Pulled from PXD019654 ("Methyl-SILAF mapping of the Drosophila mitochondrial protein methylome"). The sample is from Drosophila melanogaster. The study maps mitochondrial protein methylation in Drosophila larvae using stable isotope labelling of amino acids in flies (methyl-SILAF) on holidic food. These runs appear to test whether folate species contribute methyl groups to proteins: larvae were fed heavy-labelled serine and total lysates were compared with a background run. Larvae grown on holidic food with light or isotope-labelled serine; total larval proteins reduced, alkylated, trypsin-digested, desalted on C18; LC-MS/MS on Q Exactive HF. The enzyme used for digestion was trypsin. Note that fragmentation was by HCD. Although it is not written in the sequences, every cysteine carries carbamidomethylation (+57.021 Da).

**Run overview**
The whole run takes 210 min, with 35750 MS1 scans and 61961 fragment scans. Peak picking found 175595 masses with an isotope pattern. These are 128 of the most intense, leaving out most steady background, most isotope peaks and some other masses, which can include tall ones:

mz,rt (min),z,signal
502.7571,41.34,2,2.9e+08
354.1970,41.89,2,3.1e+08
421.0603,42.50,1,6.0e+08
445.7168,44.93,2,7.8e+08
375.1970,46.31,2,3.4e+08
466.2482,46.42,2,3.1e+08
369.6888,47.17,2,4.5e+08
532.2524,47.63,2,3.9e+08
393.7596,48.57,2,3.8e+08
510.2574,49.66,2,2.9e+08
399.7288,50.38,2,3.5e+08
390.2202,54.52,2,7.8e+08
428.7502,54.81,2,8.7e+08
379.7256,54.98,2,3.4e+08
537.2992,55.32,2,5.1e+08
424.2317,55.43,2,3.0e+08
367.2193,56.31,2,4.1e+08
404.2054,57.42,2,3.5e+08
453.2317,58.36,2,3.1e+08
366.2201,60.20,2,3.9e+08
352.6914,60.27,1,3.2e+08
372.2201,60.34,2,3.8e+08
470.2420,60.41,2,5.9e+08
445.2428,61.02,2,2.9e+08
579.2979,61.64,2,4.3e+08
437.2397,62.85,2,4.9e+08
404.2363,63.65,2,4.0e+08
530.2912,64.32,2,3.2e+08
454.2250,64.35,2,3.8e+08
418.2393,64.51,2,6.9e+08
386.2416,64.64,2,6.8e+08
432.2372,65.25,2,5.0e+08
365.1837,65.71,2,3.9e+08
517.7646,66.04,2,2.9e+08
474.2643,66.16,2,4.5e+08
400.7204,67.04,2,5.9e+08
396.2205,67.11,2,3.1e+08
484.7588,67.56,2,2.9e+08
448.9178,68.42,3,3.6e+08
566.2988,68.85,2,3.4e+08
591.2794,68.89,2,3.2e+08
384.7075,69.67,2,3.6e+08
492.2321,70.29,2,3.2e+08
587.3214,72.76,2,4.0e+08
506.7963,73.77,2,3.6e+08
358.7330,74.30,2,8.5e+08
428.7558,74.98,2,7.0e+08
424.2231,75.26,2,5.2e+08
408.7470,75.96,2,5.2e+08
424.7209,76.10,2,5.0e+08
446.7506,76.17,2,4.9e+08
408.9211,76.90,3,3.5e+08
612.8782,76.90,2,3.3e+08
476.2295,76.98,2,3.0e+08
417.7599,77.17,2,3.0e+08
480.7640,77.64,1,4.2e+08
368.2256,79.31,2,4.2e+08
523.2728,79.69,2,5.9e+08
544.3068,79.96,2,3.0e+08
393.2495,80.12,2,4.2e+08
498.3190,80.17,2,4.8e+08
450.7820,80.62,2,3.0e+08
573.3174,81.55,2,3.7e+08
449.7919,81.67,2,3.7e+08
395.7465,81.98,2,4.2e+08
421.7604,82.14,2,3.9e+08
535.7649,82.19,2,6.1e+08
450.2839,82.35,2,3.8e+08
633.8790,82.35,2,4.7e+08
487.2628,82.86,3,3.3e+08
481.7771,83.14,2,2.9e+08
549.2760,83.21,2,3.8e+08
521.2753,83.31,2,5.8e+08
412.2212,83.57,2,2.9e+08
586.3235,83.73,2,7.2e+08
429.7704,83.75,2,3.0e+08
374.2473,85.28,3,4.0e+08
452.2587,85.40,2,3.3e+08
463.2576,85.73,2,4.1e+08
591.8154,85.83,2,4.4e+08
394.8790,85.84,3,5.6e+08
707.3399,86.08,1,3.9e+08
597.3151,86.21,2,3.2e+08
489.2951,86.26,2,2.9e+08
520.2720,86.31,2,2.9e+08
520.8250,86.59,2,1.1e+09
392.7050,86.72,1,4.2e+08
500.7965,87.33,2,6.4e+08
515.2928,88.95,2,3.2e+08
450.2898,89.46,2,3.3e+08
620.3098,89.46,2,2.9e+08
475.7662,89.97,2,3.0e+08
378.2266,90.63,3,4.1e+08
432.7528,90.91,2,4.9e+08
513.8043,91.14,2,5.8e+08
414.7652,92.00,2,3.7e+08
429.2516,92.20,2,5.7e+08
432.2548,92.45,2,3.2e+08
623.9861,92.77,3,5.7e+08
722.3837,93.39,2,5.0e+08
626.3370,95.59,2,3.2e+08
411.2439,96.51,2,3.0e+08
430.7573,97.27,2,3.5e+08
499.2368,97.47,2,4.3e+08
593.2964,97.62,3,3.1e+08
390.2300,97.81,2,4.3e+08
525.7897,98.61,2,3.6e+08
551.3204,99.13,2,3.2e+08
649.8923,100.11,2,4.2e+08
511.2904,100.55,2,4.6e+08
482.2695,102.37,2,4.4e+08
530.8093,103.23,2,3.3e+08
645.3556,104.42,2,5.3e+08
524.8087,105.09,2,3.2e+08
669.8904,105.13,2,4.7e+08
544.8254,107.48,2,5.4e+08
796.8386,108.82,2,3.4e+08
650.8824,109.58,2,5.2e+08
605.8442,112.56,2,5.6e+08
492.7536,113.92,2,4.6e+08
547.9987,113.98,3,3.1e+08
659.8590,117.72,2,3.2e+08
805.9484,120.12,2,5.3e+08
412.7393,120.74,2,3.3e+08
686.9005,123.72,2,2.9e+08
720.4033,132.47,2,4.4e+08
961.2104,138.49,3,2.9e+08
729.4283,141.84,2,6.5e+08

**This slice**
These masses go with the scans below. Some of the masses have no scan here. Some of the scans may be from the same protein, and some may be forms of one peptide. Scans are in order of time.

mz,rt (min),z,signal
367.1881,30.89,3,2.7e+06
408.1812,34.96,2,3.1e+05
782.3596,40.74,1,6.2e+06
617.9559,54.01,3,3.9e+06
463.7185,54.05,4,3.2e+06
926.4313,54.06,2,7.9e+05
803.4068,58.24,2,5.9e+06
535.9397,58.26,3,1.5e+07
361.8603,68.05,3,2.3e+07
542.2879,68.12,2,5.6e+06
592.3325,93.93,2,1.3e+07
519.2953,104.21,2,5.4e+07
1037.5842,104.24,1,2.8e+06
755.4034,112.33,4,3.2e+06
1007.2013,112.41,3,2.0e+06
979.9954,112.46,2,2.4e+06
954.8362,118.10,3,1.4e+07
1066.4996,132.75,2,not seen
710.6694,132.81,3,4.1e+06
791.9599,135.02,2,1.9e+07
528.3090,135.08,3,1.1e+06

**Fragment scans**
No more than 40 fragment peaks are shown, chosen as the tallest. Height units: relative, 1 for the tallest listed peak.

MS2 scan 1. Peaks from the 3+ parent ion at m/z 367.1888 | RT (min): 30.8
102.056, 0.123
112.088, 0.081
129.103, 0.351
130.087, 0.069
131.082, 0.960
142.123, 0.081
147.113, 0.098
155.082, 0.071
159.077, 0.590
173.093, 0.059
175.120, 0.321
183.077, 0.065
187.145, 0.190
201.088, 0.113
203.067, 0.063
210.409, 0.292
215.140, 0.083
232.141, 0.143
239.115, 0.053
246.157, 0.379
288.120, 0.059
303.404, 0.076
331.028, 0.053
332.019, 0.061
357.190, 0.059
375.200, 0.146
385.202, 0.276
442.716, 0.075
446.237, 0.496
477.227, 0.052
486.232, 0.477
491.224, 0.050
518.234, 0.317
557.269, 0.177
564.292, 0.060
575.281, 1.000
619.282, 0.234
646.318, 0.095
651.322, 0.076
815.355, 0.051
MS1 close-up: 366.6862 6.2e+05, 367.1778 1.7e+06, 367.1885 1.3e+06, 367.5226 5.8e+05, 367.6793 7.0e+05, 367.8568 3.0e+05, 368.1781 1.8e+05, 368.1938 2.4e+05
Match: KSDTSSYRR
Confidence: 99%
Protein: Carnitine palmitoyltransferase 2 (CPT2, Q9VZW7)
Fragment annotation: 112.088: imm. R-NH3, 175.120: y1+, 385.202: y6++, 442.716: y7++, 477.227: y8-H2O++, 486.232: y8++, 564.292: y4-NH3+, 651.322: y5-NH3+

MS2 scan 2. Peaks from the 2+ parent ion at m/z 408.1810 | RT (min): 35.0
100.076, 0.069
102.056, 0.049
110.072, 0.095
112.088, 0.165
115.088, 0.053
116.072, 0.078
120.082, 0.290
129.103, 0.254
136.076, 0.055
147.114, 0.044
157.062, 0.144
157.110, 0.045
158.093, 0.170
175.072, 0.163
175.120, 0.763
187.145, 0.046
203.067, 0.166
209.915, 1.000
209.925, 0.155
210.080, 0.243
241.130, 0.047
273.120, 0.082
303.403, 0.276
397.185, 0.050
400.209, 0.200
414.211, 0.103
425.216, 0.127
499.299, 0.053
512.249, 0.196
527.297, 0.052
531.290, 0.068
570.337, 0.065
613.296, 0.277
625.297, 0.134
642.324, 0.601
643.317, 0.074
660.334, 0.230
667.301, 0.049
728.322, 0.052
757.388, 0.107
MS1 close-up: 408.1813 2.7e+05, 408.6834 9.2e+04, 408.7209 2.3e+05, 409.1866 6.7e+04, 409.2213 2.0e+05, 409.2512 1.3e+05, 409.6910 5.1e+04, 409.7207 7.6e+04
Match: SDTSSYR
Confidence: 99%
Protein: Carnitine palmitoyltransferase 2 (CPT2, Q9VZW7)
Fragment annotation: 112.088: imm. R-NH3, 136.076: imm. Y, 157.110: y1-H2O+, 158.093: y1-NH3+, 175.072: a2+, 175.120: y1+, 203.067: b2+, 425.216: y3+, 512.249: y4+, 613.296: y5+, 728.322: y6+

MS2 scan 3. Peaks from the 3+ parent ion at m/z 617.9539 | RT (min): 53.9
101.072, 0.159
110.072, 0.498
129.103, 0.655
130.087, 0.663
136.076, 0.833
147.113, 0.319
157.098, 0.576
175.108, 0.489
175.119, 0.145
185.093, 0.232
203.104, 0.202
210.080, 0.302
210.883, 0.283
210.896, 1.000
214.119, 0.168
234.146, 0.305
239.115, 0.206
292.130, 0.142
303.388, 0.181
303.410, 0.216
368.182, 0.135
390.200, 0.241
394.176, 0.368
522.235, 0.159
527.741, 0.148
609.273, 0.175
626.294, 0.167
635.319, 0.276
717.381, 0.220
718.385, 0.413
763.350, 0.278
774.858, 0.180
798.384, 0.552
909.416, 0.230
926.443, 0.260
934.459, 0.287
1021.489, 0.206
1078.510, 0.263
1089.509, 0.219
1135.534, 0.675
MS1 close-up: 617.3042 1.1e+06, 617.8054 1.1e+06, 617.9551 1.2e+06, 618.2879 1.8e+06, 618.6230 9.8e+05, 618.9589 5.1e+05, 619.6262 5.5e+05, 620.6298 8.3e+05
Match: TTTHGQHYQYLQCSK
Confidence: 99%
Protein: Carnitine palmitoyltransferase 2 (CPT2, Q9VZW7)
Fragment annotation: 101.072: imm. Q, 110.072: imm. H, 129.103: y1-H2O+, 130.087: y1-NH3+, 136.076: imm. Y, 147.113: y1+, 175.108: a2+, 185.093: b2-H2O+, 203.104: b2+, 234.146: y2+, 239.115: int TH, 292.130: int YQ, 394.176: y3+, 522.235: y4+, 527.741: b9++, 609.273: b10++, 626.294: b6+, 635.319: y5+, 763.350: b7+, 774.858: y12++, 798.384: y6+, 909.416: y7-NH3+, 926.443: y7+, 1089.509: y8+

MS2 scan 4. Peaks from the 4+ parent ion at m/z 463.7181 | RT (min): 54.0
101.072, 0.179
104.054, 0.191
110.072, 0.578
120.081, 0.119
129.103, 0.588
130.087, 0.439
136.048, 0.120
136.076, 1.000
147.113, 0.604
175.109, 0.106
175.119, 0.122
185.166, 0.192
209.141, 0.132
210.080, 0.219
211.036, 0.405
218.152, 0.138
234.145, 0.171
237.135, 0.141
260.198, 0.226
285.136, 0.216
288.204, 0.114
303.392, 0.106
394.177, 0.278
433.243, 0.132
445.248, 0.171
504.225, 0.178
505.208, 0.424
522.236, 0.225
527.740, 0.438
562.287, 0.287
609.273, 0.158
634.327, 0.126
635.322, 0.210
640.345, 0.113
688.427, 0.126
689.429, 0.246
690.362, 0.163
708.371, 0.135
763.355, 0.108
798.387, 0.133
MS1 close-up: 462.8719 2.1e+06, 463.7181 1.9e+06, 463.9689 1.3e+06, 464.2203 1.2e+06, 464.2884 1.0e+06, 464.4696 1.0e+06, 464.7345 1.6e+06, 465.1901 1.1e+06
Same neutral mass as scan 3, at another charge and at about the same time. Recurring here: scan 3's b9++, b10++, y1+, y2+, y3+, y4+, y5+ and y6+.
Match: TTTHGQHYQYLQCSK
Confidence: 99%
Protein: Carnitine palmitoyltransferase 2 (CPT2, Q9VZW7)
Fragment annotation: 101.072: imm. Q, 110.072: imm. H, 129.103: y1-H2O+, 130.087: y1-NH3+, 136.076: imm. Y, 147.113: y1+, 175.109: a2+, 234.145: y2+, 394.177: y3+, 504.225: y4-H2O+, 505.208: y4-NH3+, 522.236: y4+, 527.740: b9++, 609.273: b10++, 635.322: y5+, 763.355: b7+, 798.387: y6+

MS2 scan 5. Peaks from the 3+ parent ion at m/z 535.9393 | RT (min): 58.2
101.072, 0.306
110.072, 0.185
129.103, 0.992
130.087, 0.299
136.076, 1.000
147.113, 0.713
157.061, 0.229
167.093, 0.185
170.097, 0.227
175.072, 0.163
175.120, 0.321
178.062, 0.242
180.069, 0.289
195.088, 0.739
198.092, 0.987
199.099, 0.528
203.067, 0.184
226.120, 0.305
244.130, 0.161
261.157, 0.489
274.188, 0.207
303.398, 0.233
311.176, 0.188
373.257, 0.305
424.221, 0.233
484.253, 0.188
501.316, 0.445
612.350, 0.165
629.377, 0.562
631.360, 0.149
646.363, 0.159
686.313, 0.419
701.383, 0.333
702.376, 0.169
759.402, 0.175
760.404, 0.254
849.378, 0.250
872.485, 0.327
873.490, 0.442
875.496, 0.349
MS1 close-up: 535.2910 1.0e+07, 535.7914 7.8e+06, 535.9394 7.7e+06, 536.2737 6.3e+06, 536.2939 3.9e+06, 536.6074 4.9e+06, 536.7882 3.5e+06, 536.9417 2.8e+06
Match: SDTRPEYQQQVVR
Confidence: 99%
Protein: a variant or close relative of Carnitine palmitoyltransferase 2 (CPT2, Q9VZW7)
Fragment annotation: 101.072: imm. Q, 136.076: imm. Y, 175.072: a2+, 175.120: y1+, 203.067: b2+, 274.188: y2+, 373.257: y3+, 484.253: int TRPE, 501.316: y4+, 612.350: y5-NH3+, 629.377: y5+, 686.313: b6+, 702.376: y11++, 849.378: b7+

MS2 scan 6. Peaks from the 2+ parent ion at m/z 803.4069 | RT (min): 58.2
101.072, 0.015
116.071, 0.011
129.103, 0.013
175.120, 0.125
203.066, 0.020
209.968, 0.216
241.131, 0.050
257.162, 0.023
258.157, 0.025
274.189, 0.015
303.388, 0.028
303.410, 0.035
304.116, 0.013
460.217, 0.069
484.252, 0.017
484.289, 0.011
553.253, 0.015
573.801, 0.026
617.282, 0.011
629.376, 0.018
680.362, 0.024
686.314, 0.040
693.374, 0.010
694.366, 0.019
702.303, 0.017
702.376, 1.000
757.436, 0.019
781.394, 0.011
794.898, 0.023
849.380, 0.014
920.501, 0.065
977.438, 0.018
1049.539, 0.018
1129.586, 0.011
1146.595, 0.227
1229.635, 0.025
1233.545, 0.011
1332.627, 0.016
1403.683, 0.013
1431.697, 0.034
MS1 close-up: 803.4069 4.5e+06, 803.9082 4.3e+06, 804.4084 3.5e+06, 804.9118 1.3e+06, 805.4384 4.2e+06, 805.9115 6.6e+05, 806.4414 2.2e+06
The same neutral mass as scan 5, at another charge and at about the same time. The peaks in common include that scan's b2+, b6+, b7+, y1+, y2+, y5+ and y11++.
Match: SDTRPEYQQQVVR
Confidence: 99%
Protein: a variant or close relative of Carnitine palmitoyltransferase 2 (CPT2, Q9VZW7)
Fragment annotation: 101.072: imm. Q, 175.120: y1+, 203.066: b2+, 257.162: y2-NH3+, 258.157: int TR, 274.189: y2+, 304.116: b3+, 460.217: b4+, 484.252: int TRPE, 484.289: y4-NH3+, 553.253: b9++, 573.801: y9++, 617.282: b10++, 629.376: y5+, 686.314: b6+, 693.374: y11-H2O++, 702.376: y11++, 757.436: y6+, 794.898: precursor-NH3++, 849.380: b7+, 920.501: y7+, 977.438: b8+, 1049.539: y8+, 1146.595: y9+, 1233.545: b10+, 1332.627: b11+, 1431.697: b12+

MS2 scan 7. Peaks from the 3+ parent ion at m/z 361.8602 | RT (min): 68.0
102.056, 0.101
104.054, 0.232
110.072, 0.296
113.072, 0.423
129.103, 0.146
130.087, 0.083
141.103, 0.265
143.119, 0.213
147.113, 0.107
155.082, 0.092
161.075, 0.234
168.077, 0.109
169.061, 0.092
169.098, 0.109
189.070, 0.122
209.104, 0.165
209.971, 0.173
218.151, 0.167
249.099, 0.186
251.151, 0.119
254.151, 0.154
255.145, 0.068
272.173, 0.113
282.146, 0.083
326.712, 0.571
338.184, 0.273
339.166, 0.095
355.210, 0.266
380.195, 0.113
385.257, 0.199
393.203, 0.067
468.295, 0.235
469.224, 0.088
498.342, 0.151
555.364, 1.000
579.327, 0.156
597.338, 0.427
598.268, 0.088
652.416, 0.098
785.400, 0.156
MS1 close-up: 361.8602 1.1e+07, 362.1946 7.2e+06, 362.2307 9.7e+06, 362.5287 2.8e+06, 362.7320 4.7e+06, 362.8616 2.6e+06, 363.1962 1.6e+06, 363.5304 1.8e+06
Match: QGIGMELHAK
Confidence: 99%
Protein: Carnitine palmitoyltransferase 2 (CPT2, Q9VZW7)
Fragment annotation: 102.056: imm. E, 104.054: imm. M, 110.072: imm. H, 129.103: y1-H2O+, 130.087: y1-NH3+, 147.113: y1+, 168.077: b2-H2O+, 169.061: b2-NH3+, 218.151: y2+, 282.146: b3-NH3+, 338.184: b4-H2O+, 339.166: b4-NH3+, 355.210: y3+, 380.195: int ELH, 393.203: y7++, 468.295: y4+, 579.327: y5-H2O+, 597.338: y5+, 598.268: b6-H2O+, 785.400: y7+

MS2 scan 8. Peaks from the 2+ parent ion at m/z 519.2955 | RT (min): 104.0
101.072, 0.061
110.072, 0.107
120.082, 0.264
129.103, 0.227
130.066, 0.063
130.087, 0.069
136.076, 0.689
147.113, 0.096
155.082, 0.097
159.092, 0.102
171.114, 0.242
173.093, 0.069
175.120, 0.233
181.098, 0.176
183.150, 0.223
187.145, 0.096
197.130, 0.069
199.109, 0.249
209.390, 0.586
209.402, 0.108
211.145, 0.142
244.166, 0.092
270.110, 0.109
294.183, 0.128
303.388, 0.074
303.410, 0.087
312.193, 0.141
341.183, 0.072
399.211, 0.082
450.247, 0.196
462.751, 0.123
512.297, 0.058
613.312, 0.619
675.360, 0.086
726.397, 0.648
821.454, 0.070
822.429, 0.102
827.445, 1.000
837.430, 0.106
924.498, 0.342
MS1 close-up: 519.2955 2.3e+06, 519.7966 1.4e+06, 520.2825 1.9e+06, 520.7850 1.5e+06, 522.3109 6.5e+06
Match: LPTLYFQR
Confidence: 99%
Protein: Carnitine palmitoyltransferase 2 (CPT2, Q9VZW7)
Fragment annotation: 101.072: imm. Q, 120.082: imm. F, 136.076: imm. Y, 171.114: int PT-CO, 175.120: y1+, 181.098: int PT-H2O, 183.150: a2+, 199.109: int PT, 211.145: b2+, 294.183: b3-H2O+, 312.193: b3+, 450.247: y3+, 462.751: y7++, 613.312: y4+, 726.397: y5+, 827.445: y6+, 924.498: y7+

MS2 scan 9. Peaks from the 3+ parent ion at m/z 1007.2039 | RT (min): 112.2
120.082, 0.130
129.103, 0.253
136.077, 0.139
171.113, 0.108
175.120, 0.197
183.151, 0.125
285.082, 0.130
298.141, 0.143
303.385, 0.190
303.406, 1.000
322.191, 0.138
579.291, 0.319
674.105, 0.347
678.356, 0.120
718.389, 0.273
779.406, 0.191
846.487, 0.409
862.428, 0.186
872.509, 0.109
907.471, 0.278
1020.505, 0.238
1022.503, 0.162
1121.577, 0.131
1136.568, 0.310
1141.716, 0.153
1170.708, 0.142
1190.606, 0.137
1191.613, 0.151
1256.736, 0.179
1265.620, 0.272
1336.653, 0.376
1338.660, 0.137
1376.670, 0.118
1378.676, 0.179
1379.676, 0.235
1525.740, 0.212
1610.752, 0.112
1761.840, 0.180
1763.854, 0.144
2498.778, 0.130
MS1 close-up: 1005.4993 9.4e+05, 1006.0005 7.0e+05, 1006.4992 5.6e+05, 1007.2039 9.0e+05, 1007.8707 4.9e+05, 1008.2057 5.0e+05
Match: RFLEATKPLLSPAEQAETQQTVEQFR isolated at M+2
Confidence: 90%
Protein: Carnitine palmitoyltransferase 2 (CPT2, Q9VZW7) (or a close relative)
Fragment annotation: 120.082: imm. F, 175.120: y1+, 298.141: int PAE, 322.191: y2+, 579.291: y4+, 678.356: y5+, 718.389: b6+, 779.406: y6+, 846.487: b7+, 907.471: y7+, 1136.568: y9+, 1256.736: b11+, 1265.620: y10+, 1336.653: y11+, 1761.840: y15+

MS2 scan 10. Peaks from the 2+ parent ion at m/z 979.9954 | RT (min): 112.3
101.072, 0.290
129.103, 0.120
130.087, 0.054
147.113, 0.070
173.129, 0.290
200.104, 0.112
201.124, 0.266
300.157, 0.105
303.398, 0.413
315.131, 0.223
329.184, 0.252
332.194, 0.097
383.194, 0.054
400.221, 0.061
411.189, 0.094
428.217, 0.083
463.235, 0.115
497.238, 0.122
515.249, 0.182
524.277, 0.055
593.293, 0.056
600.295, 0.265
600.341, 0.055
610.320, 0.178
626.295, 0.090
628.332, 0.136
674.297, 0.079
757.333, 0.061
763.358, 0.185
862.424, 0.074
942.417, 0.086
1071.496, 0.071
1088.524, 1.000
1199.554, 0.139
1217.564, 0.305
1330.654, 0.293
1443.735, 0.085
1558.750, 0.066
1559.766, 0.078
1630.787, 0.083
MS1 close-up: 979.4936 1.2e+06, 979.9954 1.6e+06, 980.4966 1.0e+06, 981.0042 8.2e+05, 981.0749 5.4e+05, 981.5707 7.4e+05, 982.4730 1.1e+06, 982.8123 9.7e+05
Match: SLQADLLEPEVYHMNAK isolated at M+1
Confidence: 99%
Protein: Carnitine palmitoyltransferase 2 (CPT2, Q9VZW7)
Fragment annotation: 101.072: imm. Q, 129.103: y1-H2O+, 130.087: y1-NH3+, 147.113: y1+, 173.129: a2+, 200.104: int QA, 201.124: b2+, 300.157: int ADL, 315.131: int QAD, 329.184: b3+, 332.194: y3+, 383.194: b4-NH3+, 400.221: b4+, 428.217: int LQAD, 463.235: y4+, 497.238: b5-H2O+, 515.249: b5+, 600.295: y5+, 600.341: a6+, 610.320: b6-H2O+, 626.295: int PEVYH, 628.332: b6+, 757.333: int PEVYHM, 763.358: y6+, 862.424: y7+, 1071.496: y9-NH3+, 1088.524: y9+, 1199.554: y10-H2O+, 1217.564: y10+, 1330.654: y11+, 1443.735: y12+, 1558.750: y13+

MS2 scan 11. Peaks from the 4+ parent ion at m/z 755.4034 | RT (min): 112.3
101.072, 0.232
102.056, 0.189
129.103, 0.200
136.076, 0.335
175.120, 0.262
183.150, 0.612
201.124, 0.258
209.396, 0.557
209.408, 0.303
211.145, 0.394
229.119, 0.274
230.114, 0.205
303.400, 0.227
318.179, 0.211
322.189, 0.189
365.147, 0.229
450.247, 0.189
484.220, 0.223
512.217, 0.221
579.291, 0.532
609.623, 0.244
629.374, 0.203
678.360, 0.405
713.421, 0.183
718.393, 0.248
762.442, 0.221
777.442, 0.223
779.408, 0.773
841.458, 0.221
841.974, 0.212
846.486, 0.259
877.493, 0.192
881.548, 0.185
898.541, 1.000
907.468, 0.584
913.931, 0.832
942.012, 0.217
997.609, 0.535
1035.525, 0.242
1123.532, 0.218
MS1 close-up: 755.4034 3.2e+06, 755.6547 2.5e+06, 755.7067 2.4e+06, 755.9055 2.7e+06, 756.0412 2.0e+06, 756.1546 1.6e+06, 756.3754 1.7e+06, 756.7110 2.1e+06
Match: RFLEATKPLLSPAEQAETQQTVEQFR isolated at M+1
Confidence: 85%
Competing matches: RFLEATKPLLSPAEQ(+0.98)AETQQTVEQFR, 5%
Deamidation and a 13C precursor both add about 1 Da.
Protein: Carnitine palmitoyltransferase 2 (CPT2, Q9VZW7) (or a close relative)
Fragment annotation, taking the likeliest candidate: 101.072: imm. Q, 102.056: imm. E, 175.120: y1+, 322.189: y2+, 450.247: y3+, 579.291: y4+, 678.360: y5+, 718.393: b6+, 777.442: b14++, 779.408: y6+, 846.486: b7+, 907.468: y7+, 1035.525: y8+

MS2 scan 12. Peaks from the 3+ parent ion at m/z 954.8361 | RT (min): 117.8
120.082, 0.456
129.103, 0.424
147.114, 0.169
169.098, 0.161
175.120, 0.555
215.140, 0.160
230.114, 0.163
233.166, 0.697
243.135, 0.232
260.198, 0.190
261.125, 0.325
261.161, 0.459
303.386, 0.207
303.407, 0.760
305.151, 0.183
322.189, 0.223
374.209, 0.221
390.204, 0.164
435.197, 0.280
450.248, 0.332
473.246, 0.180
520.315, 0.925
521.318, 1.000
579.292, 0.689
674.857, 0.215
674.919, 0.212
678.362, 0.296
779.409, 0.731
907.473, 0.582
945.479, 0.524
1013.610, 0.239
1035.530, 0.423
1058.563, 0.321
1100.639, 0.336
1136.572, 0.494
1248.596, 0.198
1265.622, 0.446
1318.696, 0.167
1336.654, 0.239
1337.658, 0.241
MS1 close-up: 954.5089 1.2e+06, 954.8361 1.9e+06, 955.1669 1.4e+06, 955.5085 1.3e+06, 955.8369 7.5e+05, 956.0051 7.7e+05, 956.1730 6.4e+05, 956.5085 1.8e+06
Match: FLEATKPLLSPAEQAETQQTVEQFR isolated at M+1
Confidence: 98%
Protein: Carnitine palmitoyltransferase 2 (CPT2, Q9VZW7) (or a close relative)
Fragment annotation: 120.082: imm. F, 169.098: int PA, 175.120: y1+, 215.140: int LE-CO, 230.114: int TQ, 233.166: a2+, 243.135: int LE, 261.161: b2+, 322.189: y2+, 390.204: b3+, 450.248: y3+, 579.292: y4+, 678.362: y5+, 779.409: y6+, 907.473: y7+, 1013.610: b9+, 1035.530: y8+, 1100.639: b10+, 1136.572: y9+, 1248.596: y10-NH3+, 1265.622: y10+, 1336.654: y11+, 1337.658: y11+ isotope

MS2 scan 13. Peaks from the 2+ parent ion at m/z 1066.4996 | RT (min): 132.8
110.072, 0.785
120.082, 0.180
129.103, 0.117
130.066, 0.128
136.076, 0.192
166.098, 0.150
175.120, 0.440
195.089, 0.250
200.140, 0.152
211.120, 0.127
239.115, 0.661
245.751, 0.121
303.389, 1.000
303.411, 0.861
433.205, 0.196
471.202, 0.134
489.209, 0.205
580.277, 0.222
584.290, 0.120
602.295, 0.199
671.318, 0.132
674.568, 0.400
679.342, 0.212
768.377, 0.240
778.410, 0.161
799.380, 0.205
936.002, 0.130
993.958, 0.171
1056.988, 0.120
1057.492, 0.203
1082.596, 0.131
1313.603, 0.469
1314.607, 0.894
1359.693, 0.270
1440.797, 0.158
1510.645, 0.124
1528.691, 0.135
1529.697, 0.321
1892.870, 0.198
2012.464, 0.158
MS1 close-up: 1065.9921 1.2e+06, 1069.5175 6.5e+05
Match: HTSYISQPWFDMYLADR isolated at M+2
Confidence: 90%
Protein: Carnitine palmitoyltransferase 2 (CPT2, Q9VZW7)
Fragment annotation: 110.072: imm. H, 120.082: imm. F, 136.076: imm. Y, 175.120: y1+, 211.120: a2+, 239.115: b2+, 471.202: b4-H2O+, 489.209: b4+, 584.290: b5-H2O+, 602.295: b5+, 671.318: b6-H2O+, 768.377: y6+, 799.380: b7-H2O+, 1056.988: precursor-NH3++, 1057.492: precursor-NH3++ isotope, 1313.603: y10+, 1314.607: y10+ isotope, 1528.691: y12+, 1529.697: y12+ isotope

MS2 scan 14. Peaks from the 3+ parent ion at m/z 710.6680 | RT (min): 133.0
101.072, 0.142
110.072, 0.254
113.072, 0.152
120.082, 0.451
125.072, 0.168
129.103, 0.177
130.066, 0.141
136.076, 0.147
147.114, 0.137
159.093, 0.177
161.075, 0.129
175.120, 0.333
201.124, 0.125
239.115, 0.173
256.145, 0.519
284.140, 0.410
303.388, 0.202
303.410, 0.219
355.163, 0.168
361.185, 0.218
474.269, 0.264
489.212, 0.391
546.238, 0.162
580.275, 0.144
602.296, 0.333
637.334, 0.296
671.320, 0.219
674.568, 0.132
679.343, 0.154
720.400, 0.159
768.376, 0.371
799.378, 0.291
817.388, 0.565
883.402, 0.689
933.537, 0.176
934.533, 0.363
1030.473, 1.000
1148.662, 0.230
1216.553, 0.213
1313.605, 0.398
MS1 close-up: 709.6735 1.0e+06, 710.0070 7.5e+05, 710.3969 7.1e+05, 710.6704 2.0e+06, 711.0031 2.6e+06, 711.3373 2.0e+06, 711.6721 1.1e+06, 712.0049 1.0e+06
Match: HTSYISQPWFDMYLADR
Confidence: 99%
Protein: Carnitine palmitoyltransferase 2 (CPT2, Q9VZW7)
Fragment annotation: 101.072: imm. Q, 110.072: imm. H, 120.082: imm. F, 136.076: imm. Y, 159.093: imm. W, 175.120: y1+, 201.124: int IS, 239.115: b2+, 256.145: int PW-CO, 284.140: int PW, 361.185: y3+, 474.269: y4+, 489.212: b4+, 546.238: int PWFD, 602.296: b5+, 637.334: y5+, 671.320: b6-H2O+, 768.376: y6+, 799.378: b7-H2O+, 817.388: b7+, 883.402: y7+, 1030.473: y8+, 1216.553: y9+, 1313.605: y10+

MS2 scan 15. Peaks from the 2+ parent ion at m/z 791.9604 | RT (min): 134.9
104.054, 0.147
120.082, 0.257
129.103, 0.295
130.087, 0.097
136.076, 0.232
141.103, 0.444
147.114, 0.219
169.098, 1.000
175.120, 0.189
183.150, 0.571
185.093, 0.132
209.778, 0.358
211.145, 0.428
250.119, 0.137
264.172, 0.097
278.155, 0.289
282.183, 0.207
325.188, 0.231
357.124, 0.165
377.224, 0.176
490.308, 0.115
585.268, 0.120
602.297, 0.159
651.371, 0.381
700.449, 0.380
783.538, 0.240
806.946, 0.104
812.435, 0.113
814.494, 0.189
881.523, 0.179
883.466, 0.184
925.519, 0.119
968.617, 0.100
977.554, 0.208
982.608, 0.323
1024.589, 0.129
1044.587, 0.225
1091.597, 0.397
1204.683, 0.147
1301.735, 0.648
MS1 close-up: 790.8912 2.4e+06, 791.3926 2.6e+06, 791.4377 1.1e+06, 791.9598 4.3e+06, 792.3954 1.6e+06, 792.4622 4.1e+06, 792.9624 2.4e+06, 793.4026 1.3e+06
Match: APLPLNYNPLLVMK
Confidence: 99%
Protein: Carnitine palmitoyltransferase 2 (CPT2, Q9VZW7)
Fragment annotation: 104.054: imm. M, 129.103: y1-H2O+, 130.087: y1-NH3+, 136.076: imm. Y, 141.103: a2+, 147.114: y1+, 169.098: b2+, 183.150: int PL-CO, 211.145: int PL, 264.172: b3-H2O+, 278.155: y2+, 282.183: b3+, 325.188: int PLN, 377.224: y3+, 490.308: y4+, 602.297: int PLNYN, 651.371: y11++, 700.449: y6+, 814.494: y7+, 883.466: b8+, 977.554: y8+, 1091.597: y9+, 1204.683: y10+, 1301.735: y11+

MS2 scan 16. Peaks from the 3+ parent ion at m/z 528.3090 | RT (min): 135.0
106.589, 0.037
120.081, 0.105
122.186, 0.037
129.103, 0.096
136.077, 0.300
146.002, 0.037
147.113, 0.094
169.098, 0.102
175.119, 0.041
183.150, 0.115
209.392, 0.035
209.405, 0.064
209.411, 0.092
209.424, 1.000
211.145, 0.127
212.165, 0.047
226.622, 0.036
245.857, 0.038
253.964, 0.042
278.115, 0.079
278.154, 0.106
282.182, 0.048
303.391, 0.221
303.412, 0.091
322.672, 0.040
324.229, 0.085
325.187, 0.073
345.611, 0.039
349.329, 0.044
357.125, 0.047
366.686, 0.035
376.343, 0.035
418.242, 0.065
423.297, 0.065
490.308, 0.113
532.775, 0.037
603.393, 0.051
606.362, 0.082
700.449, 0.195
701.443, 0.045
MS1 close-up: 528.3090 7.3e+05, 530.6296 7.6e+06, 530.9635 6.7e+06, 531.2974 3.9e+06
Same neutral mass as scan 15, in a different charge state and at about the same time. The peaks in common include that scan's b2+, b3+, y1+, y2+, y4+ and y6+.
Match: APLPLNYNPLLVMK
Confidence: 99%
Protein: Carnitine palmitoyltransferase 2 (CPT2, Q9VZW7)
Fragment annotation: 129.103: y1-H2O+, 136.077: imm. Y, 147.113: y1+, 169.098: b2+, 278.154: y2+, 282.182: b3+, 324.229: int LPL, 325.187: int PLN, 423.297: int PLLV, 490.308: y4+, 603.393: y5+, 606.362: b6+, 700.449: y6+

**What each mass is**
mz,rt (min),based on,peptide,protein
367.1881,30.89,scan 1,KSDTSSYRR,CPT2
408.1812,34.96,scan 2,SDTSSYR,CPT2
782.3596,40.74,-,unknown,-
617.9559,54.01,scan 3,TTTHGQHYQYLQCSK,CPT2
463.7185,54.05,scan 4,TTTHGQHYQYLQCSK,CPT2
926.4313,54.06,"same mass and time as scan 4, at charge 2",TTTHGQHYQYLQCSK,CPT2
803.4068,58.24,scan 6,SDTRPEYQQQVVR,a variant or close relative of CPT2
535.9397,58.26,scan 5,SDTRPEYQQQVVR,a variant or close relative of CPT2
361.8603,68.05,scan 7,QGIGMELHAK,CPT2
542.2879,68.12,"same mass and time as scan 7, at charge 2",QGIGMELHAK,CPT2
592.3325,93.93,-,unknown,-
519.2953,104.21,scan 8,LPTLYFQR,CPT2
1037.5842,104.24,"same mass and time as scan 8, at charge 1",LPTLYFQR,CPT2
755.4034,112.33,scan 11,RFLEATKPLLSPAEQAETQQTVEQFR isolated at M+1,CPT2 (or a close relative)
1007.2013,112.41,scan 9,RFLEATKPLLSPAEQAETQQTVEQFR isolated at M+2,CPT2 (or a close relative)
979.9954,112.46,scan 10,SLQADLLEPEVYHMNAK isolated at M+1,CPT2
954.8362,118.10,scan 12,FLEATKPLLSPAEQAETQQTVEQFR isolated at M+1,CPT2 (or a close relative)
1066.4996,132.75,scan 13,HTSYISQPWFDMYLADR isolated at M+2,CPT2
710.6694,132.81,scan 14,HTSYISQPWFDMYLADR,CPT2
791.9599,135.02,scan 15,APLPLNYNPLLVMK,CPT2
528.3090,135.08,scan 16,APLPLNYNPLLVMK,CPT2

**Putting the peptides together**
- Scans 1, 2, 3, 4, 5, 6, 7, 8, 9, 10, 11, 12, 13, 14, 15 and 16: 11 peptides of Carnitine palmitoyltransferase 2 (CPT2, Q9VZW7) or of its close relatives.